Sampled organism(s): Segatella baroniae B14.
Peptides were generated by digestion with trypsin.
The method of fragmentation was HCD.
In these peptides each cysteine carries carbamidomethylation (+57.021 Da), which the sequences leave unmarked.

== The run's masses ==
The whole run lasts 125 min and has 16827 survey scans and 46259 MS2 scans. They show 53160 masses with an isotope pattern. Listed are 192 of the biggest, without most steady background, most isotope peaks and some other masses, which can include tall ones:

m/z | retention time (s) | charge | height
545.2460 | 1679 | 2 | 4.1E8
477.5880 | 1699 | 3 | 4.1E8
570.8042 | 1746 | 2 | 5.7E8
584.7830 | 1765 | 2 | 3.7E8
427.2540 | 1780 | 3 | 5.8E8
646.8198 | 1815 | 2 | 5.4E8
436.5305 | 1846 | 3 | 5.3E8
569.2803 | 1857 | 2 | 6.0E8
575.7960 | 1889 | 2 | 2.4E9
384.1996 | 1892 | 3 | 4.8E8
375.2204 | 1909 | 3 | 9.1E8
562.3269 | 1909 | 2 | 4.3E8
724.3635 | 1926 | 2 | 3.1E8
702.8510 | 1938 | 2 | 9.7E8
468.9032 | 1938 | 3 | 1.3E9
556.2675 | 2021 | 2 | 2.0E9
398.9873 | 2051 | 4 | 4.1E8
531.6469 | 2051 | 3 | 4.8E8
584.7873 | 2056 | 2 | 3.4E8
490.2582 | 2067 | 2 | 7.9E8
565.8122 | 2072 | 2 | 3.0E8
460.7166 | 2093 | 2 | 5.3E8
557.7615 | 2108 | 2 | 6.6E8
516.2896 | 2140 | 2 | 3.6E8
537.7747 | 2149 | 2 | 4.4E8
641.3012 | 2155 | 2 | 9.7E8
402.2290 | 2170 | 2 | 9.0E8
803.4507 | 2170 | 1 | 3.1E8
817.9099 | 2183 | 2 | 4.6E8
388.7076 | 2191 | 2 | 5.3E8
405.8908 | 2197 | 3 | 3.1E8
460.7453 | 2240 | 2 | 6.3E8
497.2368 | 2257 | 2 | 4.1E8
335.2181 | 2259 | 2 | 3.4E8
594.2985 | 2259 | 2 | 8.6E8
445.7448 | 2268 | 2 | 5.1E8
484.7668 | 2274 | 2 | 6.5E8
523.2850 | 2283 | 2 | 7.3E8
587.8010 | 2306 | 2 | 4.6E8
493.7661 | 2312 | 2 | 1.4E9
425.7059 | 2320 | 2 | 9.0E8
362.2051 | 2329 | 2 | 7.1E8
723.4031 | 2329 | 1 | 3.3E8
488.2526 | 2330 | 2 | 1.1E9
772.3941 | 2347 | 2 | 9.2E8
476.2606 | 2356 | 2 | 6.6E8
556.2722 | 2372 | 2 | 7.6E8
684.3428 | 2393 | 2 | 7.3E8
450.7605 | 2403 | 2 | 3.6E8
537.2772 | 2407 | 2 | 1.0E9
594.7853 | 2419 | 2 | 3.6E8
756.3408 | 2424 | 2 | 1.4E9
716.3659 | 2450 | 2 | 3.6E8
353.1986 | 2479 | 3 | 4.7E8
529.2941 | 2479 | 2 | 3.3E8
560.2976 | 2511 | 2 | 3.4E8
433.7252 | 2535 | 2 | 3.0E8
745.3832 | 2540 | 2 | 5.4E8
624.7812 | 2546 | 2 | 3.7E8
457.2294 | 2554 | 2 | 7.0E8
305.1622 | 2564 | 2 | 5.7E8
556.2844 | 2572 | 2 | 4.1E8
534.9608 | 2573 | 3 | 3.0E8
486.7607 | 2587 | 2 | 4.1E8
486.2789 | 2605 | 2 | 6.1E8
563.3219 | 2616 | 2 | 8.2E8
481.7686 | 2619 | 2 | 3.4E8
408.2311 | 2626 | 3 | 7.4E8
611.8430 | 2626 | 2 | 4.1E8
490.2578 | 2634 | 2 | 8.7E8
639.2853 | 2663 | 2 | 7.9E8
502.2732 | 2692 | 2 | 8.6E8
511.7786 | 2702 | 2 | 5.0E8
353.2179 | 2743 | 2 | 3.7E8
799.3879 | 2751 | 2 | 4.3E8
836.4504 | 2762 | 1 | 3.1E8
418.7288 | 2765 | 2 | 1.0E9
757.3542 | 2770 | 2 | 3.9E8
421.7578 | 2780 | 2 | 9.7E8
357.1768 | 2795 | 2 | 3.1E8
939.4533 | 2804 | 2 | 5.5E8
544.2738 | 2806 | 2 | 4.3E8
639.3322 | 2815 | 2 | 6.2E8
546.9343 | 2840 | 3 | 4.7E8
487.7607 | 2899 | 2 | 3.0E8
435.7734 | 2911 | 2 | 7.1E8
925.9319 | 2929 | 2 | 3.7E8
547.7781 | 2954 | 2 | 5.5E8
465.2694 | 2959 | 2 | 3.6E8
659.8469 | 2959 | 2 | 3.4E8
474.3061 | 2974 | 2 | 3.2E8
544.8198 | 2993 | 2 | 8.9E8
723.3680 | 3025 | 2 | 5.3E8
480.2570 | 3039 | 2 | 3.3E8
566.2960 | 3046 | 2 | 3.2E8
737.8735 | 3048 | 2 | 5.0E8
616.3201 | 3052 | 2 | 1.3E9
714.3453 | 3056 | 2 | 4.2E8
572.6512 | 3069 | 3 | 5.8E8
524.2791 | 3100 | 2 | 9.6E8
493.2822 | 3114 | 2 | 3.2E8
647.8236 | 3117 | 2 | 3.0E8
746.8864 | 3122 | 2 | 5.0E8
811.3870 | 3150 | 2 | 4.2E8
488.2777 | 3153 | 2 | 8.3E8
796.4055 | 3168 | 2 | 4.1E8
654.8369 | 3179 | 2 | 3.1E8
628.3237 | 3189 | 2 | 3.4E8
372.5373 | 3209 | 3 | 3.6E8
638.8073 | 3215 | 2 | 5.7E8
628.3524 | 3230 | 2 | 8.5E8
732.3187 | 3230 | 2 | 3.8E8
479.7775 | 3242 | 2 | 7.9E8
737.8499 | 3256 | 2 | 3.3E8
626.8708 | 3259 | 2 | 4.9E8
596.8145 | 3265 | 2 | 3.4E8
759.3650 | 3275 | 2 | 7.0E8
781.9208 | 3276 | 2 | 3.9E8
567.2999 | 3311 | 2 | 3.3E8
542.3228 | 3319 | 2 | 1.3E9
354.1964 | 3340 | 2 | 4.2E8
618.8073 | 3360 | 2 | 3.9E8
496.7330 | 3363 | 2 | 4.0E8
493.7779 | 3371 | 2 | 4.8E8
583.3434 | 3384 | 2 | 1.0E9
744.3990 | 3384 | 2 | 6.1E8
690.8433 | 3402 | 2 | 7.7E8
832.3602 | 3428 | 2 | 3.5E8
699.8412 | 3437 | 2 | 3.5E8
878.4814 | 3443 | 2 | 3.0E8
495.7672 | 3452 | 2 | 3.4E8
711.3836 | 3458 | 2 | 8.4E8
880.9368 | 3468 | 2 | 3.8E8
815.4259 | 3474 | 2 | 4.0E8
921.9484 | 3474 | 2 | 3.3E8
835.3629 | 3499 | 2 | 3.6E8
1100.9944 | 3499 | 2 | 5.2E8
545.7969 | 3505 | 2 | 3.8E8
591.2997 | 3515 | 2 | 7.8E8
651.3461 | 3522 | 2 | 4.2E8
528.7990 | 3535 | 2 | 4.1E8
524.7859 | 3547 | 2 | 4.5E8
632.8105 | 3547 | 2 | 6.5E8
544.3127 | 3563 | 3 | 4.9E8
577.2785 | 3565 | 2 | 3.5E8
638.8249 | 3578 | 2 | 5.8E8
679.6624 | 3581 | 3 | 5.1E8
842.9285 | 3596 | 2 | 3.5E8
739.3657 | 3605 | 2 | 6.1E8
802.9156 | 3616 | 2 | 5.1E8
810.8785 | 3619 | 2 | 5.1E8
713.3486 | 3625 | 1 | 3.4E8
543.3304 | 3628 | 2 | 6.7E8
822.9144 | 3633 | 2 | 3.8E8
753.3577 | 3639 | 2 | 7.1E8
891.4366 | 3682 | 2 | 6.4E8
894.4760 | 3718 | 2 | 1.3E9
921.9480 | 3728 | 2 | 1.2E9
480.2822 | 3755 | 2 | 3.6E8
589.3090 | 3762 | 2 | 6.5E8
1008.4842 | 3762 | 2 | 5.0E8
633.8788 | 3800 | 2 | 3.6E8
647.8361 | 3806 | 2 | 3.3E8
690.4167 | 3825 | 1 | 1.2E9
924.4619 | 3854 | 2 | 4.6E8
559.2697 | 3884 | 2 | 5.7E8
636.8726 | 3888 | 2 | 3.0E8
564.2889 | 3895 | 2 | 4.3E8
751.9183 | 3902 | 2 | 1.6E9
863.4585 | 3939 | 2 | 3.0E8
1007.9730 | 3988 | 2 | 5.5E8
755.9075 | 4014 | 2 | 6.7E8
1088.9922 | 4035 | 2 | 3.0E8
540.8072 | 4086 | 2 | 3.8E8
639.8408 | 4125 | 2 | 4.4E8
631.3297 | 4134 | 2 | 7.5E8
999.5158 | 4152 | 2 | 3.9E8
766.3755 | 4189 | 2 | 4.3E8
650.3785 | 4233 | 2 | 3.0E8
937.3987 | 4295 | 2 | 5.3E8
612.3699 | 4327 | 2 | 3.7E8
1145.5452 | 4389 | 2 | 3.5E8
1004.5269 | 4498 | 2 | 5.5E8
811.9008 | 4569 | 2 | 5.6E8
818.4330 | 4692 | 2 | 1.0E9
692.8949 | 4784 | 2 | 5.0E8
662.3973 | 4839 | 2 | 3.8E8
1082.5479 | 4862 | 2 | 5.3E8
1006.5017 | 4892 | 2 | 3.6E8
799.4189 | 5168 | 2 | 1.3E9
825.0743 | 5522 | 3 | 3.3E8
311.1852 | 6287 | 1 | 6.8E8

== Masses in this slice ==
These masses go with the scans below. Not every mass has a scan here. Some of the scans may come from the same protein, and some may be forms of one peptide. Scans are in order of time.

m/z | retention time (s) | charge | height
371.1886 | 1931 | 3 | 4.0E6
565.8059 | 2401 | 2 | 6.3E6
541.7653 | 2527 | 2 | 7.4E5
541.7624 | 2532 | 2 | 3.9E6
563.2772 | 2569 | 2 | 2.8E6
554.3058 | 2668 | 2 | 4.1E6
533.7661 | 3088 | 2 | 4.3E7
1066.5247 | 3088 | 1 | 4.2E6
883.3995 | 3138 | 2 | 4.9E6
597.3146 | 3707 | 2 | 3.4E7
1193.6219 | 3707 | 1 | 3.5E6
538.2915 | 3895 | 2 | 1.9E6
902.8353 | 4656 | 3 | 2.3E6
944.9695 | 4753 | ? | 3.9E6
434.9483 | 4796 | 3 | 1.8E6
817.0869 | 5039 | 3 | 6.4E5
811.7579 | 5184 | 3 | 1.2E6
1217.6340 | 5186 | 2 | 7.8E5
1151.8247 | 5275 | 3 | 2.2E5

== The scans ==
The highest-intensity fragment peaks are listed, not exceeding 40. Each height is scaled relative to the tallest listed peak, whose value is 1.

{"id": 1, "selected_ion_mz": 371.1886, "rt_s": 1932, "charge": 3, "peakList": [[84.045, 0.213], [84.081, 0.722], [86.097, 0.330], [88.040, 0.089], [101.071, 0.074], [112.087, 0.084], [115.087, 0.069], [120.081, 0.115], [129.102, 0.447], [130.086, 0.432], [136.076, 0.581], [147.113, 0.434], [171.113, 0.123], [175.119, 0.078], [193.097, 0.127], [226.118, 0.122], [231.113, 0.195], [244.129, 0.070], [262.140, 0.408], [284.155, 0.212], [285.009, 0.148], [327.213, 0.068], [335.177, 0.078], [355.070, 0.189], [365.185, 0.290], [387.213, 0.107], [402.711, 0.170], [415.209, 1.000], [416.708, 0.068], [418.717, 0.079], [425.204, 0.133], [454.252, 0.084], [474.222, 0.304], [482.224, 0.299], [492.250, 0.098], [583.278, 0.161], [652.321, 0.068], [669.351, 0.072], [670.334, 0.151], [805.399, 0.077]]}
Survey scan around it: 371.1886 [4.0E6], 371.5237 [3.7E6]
Shortlist:
#1 QFRPTGYDK 99%
From: Uncharacterized protein (PBR_2063, D8DWM9, Segatella baroniae)
Peak identities: 84.045 is Q-NH3 immonium, 84.081 is K-NH3 immonium, 88.040 is D immonium, 101.071 is a(1), 112.087 is R-NH3 immonium, 120.081 is F immonium, 129.102 is y(1)-H2O, 130.086 is y(1)-NH3, 136.076 is Y immonium, 147.113 is y(1), 244.129 is y(2)-H2O, 262.140 is y(2), 335.177 is b(6)-H2O++, 365.185 is precursor-H2O+++, 415.209 is b(3)-NH3, 416.708 is b(7)-H2O++, 418.717 is y(7)++, 425.204 is y(3), 474.222 is b(8)-H2O++, 482.224 is y(4), 492.250 is y(8)++, 583.278 is y(5), 669.351 is b(6)-H2O, 670.334 is b(6)-NH3

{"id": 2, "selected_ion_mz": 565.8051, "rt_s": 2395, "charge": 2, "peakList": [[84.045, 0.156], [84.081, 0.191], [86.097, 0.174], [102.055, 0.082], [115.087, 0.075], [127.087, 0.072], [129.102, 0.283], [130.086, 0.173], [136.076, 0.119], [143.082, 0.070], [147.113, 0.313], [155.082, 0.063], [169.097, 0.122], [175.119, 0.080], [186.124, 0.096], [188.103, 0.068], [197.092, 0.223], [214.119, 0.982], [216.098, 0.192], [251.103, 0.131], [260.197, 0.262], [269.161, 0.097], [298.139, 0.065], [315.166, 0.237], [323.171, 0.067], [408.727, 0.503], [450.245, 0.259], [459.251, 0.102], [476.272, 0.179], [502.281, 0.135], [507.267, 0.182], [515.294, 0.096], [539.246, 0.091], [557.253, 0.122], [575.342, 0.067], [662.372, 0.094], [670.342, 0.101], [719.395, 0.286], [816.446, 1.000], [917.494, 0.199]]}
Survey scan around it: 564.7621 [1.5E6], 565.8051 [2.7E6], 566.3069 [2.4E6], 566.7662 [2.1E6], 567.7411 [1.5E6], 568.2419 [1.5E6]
Shortlist:
#1 VNTPGSVSEIK 99%
From: Biopolymer transport protein, ExbD/TolR family (PBR_1103, D8E013, Segatella baroniae)
Peak identities: 84.045 is E-H2O immonium, 84.081 is K-NH3 immonium, 86.097 is L/I immonium, 102.055 is E immonium, 127.087 is int. PG-CO, 129.102 is y(1)-H2O, 130.086 is y(1)-NH3, 147.113 is y(1), 155.082 is int. PG, 186.124 is a(2), 188.103 is int. NT-CO, 197.092 is b(2)-NH3, 214.119 is b(2), 216.098 is int. NT, 260.197 is y(2), 298.139 is b(3)-NH3, 315.166 is b(3), 408.727 is y(8)++, 450.245 is y(9)-H2O++, 459.251 is y(9)++, 476.272 is y(4), 507.267 is y(10)-H2O++, 539.246 is b(6)-NH3, 557.253 is int. PGSVSE, 575.342 is y(5), 662.372 is y(6), 719.395 is y(7), 816.446 is y(8), 917.494 is y(9)

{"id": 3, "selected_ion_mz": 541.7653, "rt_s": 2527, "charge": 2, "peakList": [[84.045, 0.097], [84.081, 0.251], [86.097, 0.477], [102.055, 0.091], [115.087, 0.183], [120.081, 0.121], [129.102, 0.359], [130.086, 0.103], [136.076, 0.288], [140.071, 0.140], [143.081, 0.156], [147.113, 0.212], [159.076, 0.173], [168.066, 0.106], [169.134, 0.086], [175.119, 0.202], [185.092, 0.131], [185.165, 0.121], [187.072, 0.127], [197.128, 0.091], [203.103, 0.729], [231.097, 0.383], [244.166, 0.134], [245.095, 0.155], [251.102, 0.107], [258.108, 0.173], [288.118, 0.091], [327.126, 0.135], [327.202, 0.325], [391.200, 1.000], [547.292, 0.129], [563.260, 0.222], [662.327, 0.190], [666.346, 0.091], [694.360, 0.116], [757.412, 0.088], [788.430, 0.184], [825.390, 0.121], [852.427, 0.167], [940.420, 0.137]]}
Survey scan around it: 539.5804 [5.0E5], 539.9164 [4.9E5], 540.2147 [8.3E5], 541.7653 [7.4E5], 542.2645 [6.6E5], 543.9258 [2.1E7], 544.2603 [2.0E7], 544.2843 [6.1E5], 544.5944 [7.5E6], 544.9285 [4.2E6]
Shortlist:
#1 TEGTFGVPM(+15.99)K 90%
From: Biopolymer transport protein, ExbD/TolR family (PBR_1103, D8E013, Segatella baroniae)
Peak identities: 84.045 is E-H2O immonium, 84.081 is K-NH3 immonium, 102.055 is E immonium, 120.081 is F immonium, 129.102 is y(1)-H2O, 130.086 is y(1)-NH3, 147.113 is y(1), 203.103 is a(2), 231.097 is b(2), 288.118 is b(3), 327.202 is y(3)-CH4SO, 391.200 is y(3), 547.292 is y(5), 694.360 is y(6), 788.430 is y(8)-CH4SO, 852.427 is y(8)

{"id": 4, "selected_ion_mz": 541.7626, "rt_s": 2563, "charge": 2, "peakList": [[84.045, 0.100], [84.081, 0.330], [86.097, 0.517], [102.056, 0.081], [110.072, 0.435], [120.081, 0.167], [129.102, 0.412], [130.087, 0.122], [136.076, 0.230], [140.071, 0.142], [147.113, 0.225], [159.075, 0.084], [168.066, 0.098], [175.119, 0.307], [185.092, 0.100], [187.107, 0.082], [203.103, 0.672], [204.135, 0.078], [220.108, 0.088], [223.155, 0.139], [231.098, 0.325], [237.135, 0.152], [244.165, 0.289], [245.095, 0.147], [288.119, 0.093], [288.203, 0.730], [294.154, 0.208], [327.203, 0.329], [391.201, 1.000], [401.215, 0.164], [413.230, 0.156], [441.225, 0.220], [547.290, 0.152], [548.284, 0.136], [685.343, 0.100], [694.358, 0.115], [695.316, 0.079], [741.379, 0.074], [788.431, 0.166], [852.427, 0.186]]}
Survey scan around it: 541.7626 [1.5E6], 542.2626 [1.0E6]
The same precursor as scan 3. Recurring here: that scan's b(2), b(3), y(1), y(3), y(5), y(6) and y(8).
Shortlist:
#1 TEGTFGVPM(+15.99)K 99%
From: Biopolymer transport protein, ExbD/TolR family (PBR_1103, D8E013, Segatella baroniae)
Peak identities: 84.045 is E-H2O immonium, 84.081 is K-NH3 immonium, 102.056 is E immonium, 120.081 is F immonium, 129.102 is y(1)-H2O, 130.087 is y(1)-NH3, 147.113 is y(1), 203.103 is a(2), 231.098 is b(2), 288.119 is b(3), 327.203 is y(3)-CH4SO, 391.201 is y(3), 401.215 is int. FGVP, 547.290 is y(5), 694.358 is y(6), 788.431 is y(8)-CH4SO, 852.427 is y(8)

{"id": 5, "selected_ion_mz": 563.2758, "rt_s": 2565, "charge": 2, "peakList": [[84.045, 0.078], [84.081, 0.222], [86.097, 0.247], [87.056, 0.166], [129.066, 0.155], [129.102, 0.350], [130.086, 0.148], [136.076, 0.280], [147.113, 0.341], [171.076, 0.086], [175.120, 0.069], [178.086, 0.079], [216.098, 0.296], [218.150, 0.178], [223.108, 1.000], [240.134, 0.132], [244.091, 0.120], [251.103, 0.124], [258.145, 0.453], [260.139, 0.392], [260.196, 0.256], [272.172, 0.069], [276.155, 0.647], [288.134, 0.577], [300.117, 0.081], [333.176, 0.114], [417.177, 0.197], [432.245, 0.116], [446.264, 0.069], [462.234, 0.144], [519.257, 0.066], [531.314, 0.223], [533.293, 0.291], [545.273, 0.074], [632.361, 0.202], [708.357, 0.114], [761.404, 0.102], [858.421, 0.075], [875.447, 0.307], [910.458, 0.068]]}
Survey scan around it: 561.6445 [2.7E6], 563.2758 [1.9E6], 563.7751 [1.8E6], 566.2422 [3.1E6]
Shortlist:
#1 SYNEVSLDAK 99%
From: Alpha-L-fucosidase 2 (PBR_1478, D8DTQ0, Segatella baroniae)
Peak identities: 84.045 is E-H2O immonium, 84.081 is K-NH3 immonium, 86.097 is L/I immonium, 87.056 is N immonium, 129.102 is y(1)-H2O, 130.086 is y(1)-NH3, 136.076 is Y immonium, 147.113 is y(1), 216.098 is int. NE-CO, 218.150 is y(2), 223.108 is a(2), 244.091 is int. NE, 251.103 is b(2), 258.145 is y(5)-H2O++, 333.176 is y(3), 446.264 is y(4), 533.293 is y(5), 632.361 is y(6), 761.404 is y(7), 858.421 is y(8)-NH3, 875.447 is y(8)

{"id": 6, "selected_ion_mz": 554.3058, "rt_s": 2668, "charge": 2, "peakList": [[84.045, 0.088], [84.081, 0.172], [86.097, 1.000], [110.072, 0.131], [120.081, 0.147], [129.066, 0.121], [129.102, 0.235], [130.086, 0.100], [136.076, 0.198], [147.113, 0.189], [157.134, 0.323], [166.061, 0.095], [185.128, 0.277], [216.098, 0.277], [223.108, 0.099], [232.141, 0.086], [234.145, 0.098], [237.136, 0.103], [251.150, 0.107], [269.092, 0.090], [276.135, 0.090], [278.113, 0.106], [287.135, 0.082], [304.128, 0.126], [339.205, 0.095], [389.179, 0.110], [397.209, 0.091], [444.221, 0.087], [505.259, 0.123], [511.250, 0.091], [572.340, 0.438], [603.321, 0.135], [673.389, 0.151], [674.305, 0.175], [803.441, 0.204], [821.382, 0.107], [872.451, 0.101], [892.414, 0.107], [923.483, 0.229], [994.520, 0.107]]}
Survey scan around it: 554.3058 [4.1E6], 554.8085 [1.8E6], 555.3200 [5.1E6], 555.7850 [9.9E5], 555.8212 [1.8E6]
Shortlist:
#1 IASYTPLQSK 99%
From: Alpha-L-fucosidase 2 (PBR_1478, D8DTQ0, Segatella baroniae)
Peak identities: 84.045 is Q-NH3 immonium, 84.081 is K-NH3 immonium, 86.097 is L/I immonium, 129.102 is y(1)-H2O, 130.086 is y(1)-NH3, 136.076 is Y immonium, 147.113 is y(1), 157.134 is a(2), 185.128 is b(2), 234.145 is y(2), 339.205 is int. PLQ, 572.340 is y(5), 673.389 is y(6), 923.483 is y(8), 994.520 is y(9)
Further peaks fit a co-eluting peptide: TNAFYNYSK, 2+, precursor 554.26. Ions: 216.098 is b(2), 287.135 is b(3), 397.209 is y(3), 511.250 is y(4), 821.382 is y(6), 892.414 is y(7)

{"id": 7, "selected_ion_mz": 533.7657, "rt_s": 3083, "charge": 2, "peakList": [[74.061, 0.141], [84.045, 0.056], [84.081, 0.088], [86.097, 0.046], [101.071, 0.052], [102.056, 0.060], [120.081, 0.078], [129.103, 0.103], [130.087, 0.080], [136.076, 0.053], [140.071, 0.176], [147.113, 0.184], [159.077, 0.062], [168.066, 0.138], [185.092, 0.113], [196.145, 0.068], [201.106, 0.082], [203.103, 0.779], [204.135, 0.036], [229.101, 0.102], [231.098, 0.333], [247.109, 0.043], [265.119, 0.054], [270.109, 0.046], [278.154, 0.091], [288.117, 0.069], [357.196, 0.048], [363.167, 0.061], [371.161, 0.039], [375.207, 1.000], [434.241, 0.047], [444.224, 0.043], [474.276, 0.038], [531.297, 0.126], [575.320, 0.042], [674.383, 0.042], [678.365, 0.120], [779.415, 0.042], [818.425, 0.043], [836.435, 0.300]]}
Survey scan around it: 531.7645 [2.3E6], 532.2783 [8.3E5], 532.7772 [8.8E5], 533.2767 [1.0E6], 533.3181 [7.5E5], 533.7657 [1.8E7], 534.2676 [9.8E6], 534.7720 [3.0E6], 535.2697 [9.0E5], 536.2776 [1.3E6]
Relative to scan 4, the neutral mass is about 15.99 Da lighter. Shared peaks include that scan's b(2), b(3) and y(1). Shifted by that mass: scan 4's y(3) to 375.207, y(5) to 531.297, y(6) to 678.365, y(8) to 836.435.
Shortlist:
#1 TEGTFGVPMK 99%
From: Biopolymer transport protein, ExbD/TolR family (PBR_1103, D8E013, Segatella baroniae)
Peak identities: 74.061 is a(1), 84.045 is E-H2O immonium, 84.081 is K-NH3 immonium, 102.056 is E immonium, 120.081 is F immonium, 129.103 is y(1)-H2O, 130.087 is y(1)-NH3, 147.113 is y(1), 159.077 is int. GT, 201.106 is int. PM-CO, 203.103 is a(2), 229.101 is int. PM, 231.098 is b(2), 270.109 is b(3)-H2O, 278.154 is y(2), 288.117 is b(3), 357.196 is y(3)-H2O, 363.167 is int. GTFG, 371.161 is b(4)-H2O, 375.207 is y(3), 474.276 is y(4), 531.297 is y(5), 678.365 is y(6), 779.415 is y(7), 818.425 is y(8)-H2O, 836.435 is y(8)

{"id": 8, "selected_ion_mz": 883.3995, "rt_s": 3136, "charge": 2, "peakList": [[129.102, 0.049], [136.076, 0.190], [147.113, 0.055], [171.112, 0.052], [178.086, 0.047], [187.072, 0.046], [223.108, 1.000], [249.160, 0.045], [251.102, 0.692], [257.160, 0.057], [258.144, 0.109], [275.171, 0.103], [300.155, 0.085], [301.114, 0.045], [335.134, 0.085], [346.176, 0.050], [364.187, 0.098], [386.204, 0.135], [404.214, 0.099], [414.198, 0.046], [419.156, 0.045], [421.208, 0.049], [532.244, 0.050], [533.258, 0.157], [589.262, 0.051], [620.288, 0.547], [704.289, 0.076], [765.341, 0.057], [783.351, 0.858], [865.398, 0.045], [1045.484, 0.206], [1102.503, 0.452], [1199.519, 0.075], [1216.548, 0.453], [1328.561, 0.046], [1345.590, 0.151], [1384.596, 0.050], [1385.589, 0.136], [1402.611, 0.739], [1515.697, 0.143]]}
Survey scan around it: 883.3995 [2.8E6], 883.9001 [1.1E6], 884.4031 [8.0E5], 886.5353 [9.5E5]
Shortlist:
#1 SYLGENGYVYSEEQK 99%
From: Uncharacterized protein (PBR_2063, D8DWM9, Segatella baroniae)
Peak identities: 129.102 is y(1)-H2O, 136.076 is Y immonium, 147.113 is y(1), 171.112 is int. LG, 187.072 is int. GE, 223.108 is a(2), 251.102 is b(2), 257.160 is y(2)-H2O, 258.144 is y(2)-NH3, 275.171 is y(2), 300.155 is int. LGE, 301.114 is int. GEN, 335.134 is int. NGY, 346.176 is b(3)-H2O, 364.187 is b(3), 386.204 is y(3)-H2O, 404.214 is y(3), 414.198 is int. LGEN, 421.208 is b(4), 532.244 is b(5)-H2O, 533.258 is y(4), 620.288 is y(5), 704.289 is b(7)-NH3, 765.341 is y(6)-H2O, 783.351 is y(6), 865.398 is y(7)-NH3, 1045.484 is y(8), 1102.503 is y(9), 1199.519 is y(10)-NH3, 1216.548 is y(10), 1328.561 is y(11)-NH3, 1345.590 is y(11), 1384.596 is y(12)-H2O, 1385.589 is y(12)-NH3, 1402.611 is y(12), 1515.697 is y(13)

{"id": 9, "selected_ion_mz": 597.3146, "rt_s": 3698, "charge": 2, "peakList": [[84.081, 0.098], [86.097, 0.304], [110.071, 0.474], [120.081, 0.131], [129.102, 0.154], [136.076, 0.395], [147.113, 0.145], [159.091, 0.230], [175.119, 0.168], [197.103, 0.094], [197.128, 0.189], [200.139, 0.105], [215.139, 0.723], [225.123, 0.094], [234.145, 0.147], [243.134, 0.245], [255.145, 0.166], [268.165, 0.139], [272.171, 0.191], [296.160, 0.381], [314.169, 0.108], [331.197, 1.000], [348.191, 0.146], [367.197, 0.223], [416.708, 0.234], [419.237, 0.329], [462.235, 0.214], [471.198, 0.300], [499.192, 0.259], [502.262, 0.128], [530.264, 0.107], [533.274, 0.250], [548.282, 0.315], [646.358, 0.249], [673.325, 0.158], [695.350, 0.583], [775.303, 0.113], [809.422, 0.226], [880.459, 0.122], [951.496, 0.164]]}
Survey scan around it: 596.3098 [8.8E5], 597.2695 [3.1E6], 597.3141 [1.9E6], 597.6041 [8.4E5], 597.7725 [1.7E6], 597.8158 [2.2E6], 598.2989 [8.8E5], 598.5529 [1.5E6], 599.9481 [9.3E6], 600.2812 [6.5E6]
Shortlist:
#1 ELAAYLAMPSK 99%
From: Biopolymer transport protein, ExbD/TolR family (PBR_1103, D8E013, Segatella baroniae)
Peak identities: 84.081 is K-NH3 immonium, 86.097 is L/I immonium, 129.102 is y(1)-H2O, 136.076 is Y immonium, 147.113 is y(1), 215.139 is a(2), 225.123 is b(2)-H2O, 234.145 is y(2), 243.134 is b(2), 296.160 is b(3)-H2O, 314.169 is b(3), 331.197 is y(3), 348.191 is int. AYL, 367.197 is b(4)-H2O, 462.235 is y(4), 530.264 is b(5)-H2O, 533.274 is y(5), 646.358 is y(6), 809.422 is y(7), 880.459 is y(8), 951.496 is y(9)

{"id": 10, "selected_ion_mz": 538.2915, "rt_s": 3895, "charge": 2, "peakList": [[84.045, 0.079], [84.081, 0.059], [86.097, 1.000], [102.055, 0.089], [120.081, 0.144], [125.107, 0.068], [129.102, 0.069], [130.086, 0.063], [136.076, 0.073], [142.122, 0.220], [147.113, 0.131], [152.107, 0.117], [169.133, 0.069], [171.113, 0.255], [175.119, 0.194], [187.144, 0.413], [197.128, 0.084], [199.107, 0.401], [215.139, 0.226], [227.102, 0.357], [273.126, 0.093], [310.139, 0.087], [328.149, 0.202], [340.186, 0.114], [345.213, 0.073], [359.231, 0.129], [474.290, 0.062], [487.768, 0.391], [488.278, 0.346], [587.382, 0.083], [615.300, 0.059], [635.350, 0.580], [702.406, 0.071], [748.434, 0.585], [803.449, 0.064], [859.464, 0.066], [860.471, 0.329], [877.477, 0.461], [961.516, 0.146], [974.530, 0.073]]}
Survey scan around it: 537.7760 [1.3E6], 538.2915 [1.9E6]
Shortlist:
#1 TPELFEAIR 99%
From: Alpha-L-fucosidase 2 (PBR_1478, D8DTQ0, Segatella baroniae)
Peak identities: 84.045 is E-H2O immonium, 86.097 is L/I immonium, 102.055 is E immonium, 120.081 is F immonium, 171.113 is a(2), 175.119 is y(1), 199.107 is b(2), 227.102 is int. PE, 310.139 is b(3)-H2O, 328.149 is b(3), 340.186 is int. PEL, 487.768 is y(8)++, 488.278 is y(4), 635.350 is y(5), 748.434 is y(6), 859.464 is y(7)-H2O, 877.477 is y(7), 974.530 is y(8)

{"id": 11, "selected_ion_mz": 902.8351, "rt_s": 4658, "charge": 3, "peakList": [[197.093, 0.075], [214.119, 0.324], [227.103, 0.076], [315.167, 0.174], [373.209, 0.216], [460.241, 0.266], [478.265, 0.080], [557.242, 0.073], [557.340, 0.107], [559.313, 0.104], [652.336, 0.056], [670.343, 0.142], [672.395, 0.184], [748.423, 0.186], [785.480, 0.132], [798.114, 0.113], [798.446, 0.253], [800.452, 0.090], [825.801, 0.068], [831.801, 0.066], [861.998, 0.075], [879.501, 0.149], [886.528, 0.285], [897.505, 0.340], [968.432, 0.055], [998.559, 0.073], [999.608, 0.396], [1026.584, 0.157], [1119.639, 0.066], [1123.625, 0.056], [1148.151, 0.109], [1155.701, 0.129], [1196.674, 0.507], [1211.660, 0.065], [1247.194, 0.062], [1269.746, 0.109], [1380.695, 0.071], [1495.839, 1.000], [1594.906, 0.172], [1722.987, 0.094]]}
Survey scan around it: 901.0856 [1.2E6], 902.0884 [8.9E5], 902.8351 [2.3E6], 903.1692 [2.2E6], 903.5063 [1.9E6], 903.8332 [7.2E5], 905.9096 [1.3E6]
Compared with scan 2, this peptide measures about 1575.89 Da heavier. The peaks in common include that scan's b(2) and b(3). Moved by the same mass, divided by the ion's charge: scan 2's y(1) to 1722.987 (y(16) here), y(8)++ to 1196.674 (y(23)++ here), y(9)++ to 1247.194 (y(24)++ here).
Shortlist:
#1 VNTPGSVSEIKVPENGVLTILVSPEK 99%
From: Biopolymer transport protein, ExbD/TolR family (PBR_1103, D8E013, Segatella baroniae)
Peak identities: 197.093 is b(2)-NH3, 214.119 is b(2), 227.103 is int. PE, 315.167 is b(3), 373.209 is y(3), 460.241 is y(4), 559.313 is y(5), 672.395 is y(6), 748.423 is y(14)++, 785.480 is y(7), 798.114 is y(23)+++, 798.446 is y(23)+++ iso1, 831.801 is y(24)+++, 861.998 is y(16)++, 886.528 is y(8), 999.608 is y(9), 1026.584 is y(19)++, 1119.639 is y(21)++, 1148.151 is y(22)++, 1155.701 is y(11), 1196.674 is y(23)++, 1211.660 is b(12), 1247.194 is y(24)++, 1269.746 is y(12), 1495.839 is y(14), 1594.906 is y(15), 1722.987 is y(16)

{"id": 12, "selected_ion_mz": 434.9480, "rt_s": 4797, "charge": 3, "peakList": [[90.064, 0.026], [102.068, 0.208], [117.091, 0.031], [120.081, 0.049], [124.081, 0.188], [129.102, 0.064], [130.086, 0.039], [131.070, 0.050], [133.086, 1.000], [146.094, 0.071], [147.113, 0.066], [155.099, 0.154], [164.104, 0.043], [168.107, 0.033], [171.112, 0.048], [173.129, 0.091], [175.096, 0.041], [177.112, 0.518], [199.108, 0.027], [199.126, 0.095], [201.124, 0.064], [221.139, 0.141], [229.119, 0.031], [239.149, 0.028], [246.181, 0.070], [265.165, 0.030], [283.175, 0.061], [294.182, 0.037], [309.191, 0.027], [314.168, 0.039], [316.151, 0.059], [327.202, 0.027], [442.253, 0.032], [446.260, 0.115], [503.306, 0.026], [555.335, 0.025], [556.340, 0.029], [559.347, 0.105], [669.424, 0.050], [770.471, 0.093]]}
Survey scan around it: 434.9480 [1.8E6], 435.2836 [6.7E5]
Shortlist: unknown

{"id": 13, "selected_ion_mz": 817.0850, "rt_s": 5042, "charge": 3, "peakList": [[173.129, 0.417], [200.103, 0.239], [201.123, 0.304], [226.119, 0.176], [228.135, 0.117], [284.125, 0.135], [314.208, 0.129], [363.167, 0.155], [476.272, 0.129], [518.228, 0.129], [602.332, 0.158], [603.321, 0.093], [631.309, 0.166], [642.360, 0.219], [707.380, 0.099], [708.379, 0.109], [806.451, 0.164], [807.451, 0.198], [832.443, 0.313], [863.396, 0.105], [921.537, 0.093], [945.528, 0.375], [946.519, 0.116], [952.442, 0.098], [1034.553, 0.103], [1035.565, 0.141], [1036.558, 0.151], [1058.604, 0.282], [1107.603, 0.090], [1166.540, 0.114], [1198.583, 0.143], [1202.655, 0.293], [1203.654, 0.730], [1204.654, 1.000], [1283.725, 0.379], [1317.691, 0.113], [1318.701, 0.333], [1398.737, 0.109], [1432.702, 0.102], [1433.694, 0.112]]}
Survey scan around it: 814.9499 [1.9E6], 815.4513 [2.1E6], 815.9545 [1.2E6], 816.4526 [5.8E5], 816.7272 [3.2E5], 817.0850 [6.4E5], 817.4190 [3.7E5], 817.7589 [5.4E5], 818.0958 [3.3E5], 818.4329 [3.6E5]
Shortlist:
#1 M(+15.99)LAGEIYSAVDPQLINELTEVK 90%
From: Acetyltransferase (maa, D8DU03, Segatella baroniae)
Peak identities: 476.272 is y(4), 518.228 is b(5), 603.321 is a(6), 631.309 is b(6), 642.360 is y(11)++, 832.443 is y(7), 863.396 is b(8)-H2O, 945.528 is y(8), 952.442 is b(9), 1058.604 is y(9), 1166.540 is b(11), 1283.725 is y(11), 1398.737 is y(12)

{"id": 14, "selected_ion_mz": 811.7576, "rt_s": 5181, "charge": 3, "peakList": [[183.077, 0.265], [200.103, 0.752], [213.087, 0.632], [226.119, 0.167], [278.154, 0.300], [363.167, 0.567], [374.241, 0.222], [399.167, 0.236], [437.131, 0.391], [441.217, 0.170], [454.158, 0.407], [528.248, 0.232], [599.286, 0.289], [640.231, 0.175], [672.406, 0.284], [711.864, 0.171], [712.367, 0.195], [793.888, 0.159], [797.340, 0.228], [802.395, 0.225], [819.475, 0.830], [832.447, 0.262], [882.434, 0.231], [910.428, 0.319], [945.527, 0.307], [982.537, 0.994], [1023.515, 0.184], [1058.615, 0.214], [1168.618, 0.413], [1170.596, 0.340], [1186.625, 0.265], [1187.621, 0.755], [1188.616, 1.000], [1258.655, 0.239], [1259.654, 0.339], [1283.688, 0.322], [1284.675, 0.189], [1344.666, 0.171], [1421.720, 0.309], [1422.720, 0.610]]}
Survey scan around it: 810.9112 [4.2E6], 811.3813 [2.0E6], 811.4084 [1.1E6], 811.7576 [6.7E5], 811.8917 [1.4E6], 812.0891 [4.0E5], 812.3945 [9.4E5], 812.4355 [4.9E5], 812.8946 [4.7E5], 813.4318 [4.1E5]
Relative to scan 13, the neutral mass is about 15.98 Da lighter. The peaks in common include scan 13's y(7), y(8) and y(9).
Shortlist:
#1 MLAGEIYSAVDPQLINELTEVK 60%
From: Acetyltransferase (maa, D8DU03, Segatella baroniae), if the peptide is right
Peak identities: 832.447 is y(7), 945.527 is y(8), 1058.615 is y(9)

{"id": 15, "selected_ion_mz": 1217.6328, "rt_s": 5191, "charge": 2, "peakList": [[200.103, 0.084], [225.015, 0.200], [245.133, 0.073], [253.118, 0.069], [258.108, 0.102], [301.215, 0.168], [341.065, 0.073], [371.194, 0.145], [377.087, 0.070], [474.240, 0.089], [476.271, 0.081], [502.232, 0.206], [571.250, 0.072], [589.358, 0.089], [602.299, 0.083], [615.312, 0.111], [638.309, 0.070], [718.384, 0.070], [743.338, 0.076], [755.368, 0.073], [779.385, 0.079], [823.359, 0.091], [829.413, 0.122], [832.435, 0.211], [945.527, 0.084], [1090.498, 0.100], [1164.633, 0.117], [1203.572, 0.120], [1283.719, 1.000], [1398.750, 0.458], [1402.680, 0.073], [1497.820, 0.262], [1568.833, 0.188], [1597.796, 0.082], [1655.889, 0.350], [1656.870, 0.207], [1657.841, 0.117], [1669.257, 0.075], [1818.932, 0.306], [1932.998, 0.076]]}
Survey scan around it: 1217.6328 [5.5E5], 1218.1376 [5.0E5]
Shortlist:
#1 MLAGEIYSAVDPQLINELTEVK picked at isotope +1 99%
From: Acetyltransferase (maa, D8DU03, Segatella baroniae)
Peak identities: 245.133 is b(2), 258.108 is int. AGE, 371.194 is int. LAGE, 474.240 is a(5), 476.271 is y(4), 502.232 is b(5), 589.358 is y(5), 615.312 is b(6), 718.384 is y(6), 832.435 is y(7), 945.527 is y(8), 1283.719 is y(11), 1398.750 is y(12), 1497.820 is y(13), 1568.833 is y(14), 1655.889 is y(15), 1818.932 is y(16)

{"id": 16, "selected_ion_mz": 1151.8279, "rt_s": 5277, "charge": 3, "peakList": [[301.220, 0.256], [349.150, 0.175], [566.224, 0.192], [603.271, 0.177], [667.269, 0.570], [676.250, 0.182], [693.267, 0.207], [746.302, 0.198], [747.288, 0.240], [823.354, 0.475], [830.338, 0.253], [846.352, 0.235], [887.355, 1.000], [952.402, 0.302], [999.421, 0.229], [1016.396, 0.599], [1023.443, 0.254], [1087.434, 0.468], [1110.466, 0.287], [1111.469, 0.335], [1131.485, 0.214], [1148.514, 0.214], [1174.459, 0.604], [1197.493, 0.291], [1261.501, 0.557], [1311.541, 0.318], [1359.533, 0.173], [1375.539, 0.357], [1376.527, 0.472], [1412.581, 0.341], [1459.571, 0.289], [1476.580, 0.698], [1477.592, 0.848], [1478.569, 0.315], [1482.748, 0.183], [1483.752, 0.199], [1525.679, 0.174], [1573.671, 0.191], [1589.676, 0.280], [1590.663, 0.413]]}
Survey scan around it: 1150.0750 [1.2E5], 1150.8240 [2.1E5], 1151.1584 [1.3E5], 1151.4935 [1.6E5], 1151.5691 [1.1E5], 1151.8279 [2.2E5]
Shortlist: unassigned

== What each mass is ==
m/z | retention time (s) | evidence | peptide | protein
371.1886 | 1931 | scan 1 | QFRPTGYDK | Uncharacterized protein (D8DWM9)
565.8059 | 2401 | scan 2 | VNTPGSVSEIK | Biopolymer transport protein, ExbD/TolR family (D8E013)
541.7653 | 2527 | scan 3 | TEGTFGVPM(+15.99)K | Biopolymer transport protein, ExbD/TolR family (D8E013)
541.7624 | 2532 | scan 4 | TEGTFGVPM(+15.99)K | Biopolymer transport protein, ExbD/TolR family (D8E013)
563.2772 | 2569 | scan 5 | SYNEVSLDAK | Alpha-L-fucosidase 2 (D8DTQ0)
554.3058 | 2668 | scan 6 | IASYTPLQSK | Alpha-L-fucosidase 2 (D8DTQ0)
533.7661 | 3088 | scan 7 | TEGTFGVPMK | Biopolymer transport protein, ExbD/TolR family (D8E013)
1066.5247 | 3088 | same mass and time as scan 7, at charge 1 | TEGTFGVPMK | Biopolymer transport protein, ExbD/TolR family (D8E013)
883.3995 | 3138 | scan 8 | SYLGENGYVYSEEQK | Uncharacterized protein (D8DWM9)
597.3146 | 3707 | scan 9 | ELAAYLAMPSK | Biopolymer transport protein, ExbD/TolR family (D8E013)
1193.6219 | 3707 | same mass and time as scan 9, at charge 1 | ELAAYLAMPSK | Biopolymer transport protein, ExbD/TolR family (D8E013)
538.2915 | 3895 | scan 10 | TPELFEAIR | Alpha-L-fucosidase 2 (D8DTQ0)
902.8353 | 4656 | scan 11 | VNTPGSVSEIKVPENGVLTILVSPEK | Biopolymer transport protein, ExbD/TolR family (D8E013)
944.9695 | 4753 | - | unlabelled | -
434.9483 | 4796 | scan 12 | unlabelled | -
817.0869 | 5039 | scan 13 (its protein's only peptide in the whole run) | M(+15.99)LAGEIYSAVDPQLINELTEVK | maa (rests on one peptide)
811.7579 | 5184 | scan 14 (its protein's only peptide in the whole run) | MLAGEIYSAVDPQLINELTEVK (uncertain) | maa, if the peptide is right (rests on one peptide)
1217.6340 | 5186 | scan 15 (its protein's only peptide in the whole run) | MLAGEIYSAVDPQLINELTEVK picked at isotope +1 | maa (rests on one peptide)
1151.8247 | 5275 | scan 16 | unlabelled | -

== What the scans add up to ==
- Scans 1 and 8: 2 peptides of Uncharacterized protein (PBR_2063, D8DWM9, Segatella baroniae). These scans cover residues 43-66 of its 66 residues.
- Scans 2, 3, 4, 7, 9 and 11: 4 peptides of Biopolymer transport protein, ExbD/TolR family (PBR_1103, D8E013, Segatella baroniae). These scans cover residues 22-47 and 94-114 of its 193 residues.
- Scans 5, 6 and 10: 3 peptides of Alpha-L-fucosidase 2 (PBR_1478, D8DTQ0, Segatella baroniae). These scans cover residues 265-274, 607-615 and 756-765 of its 824 residues.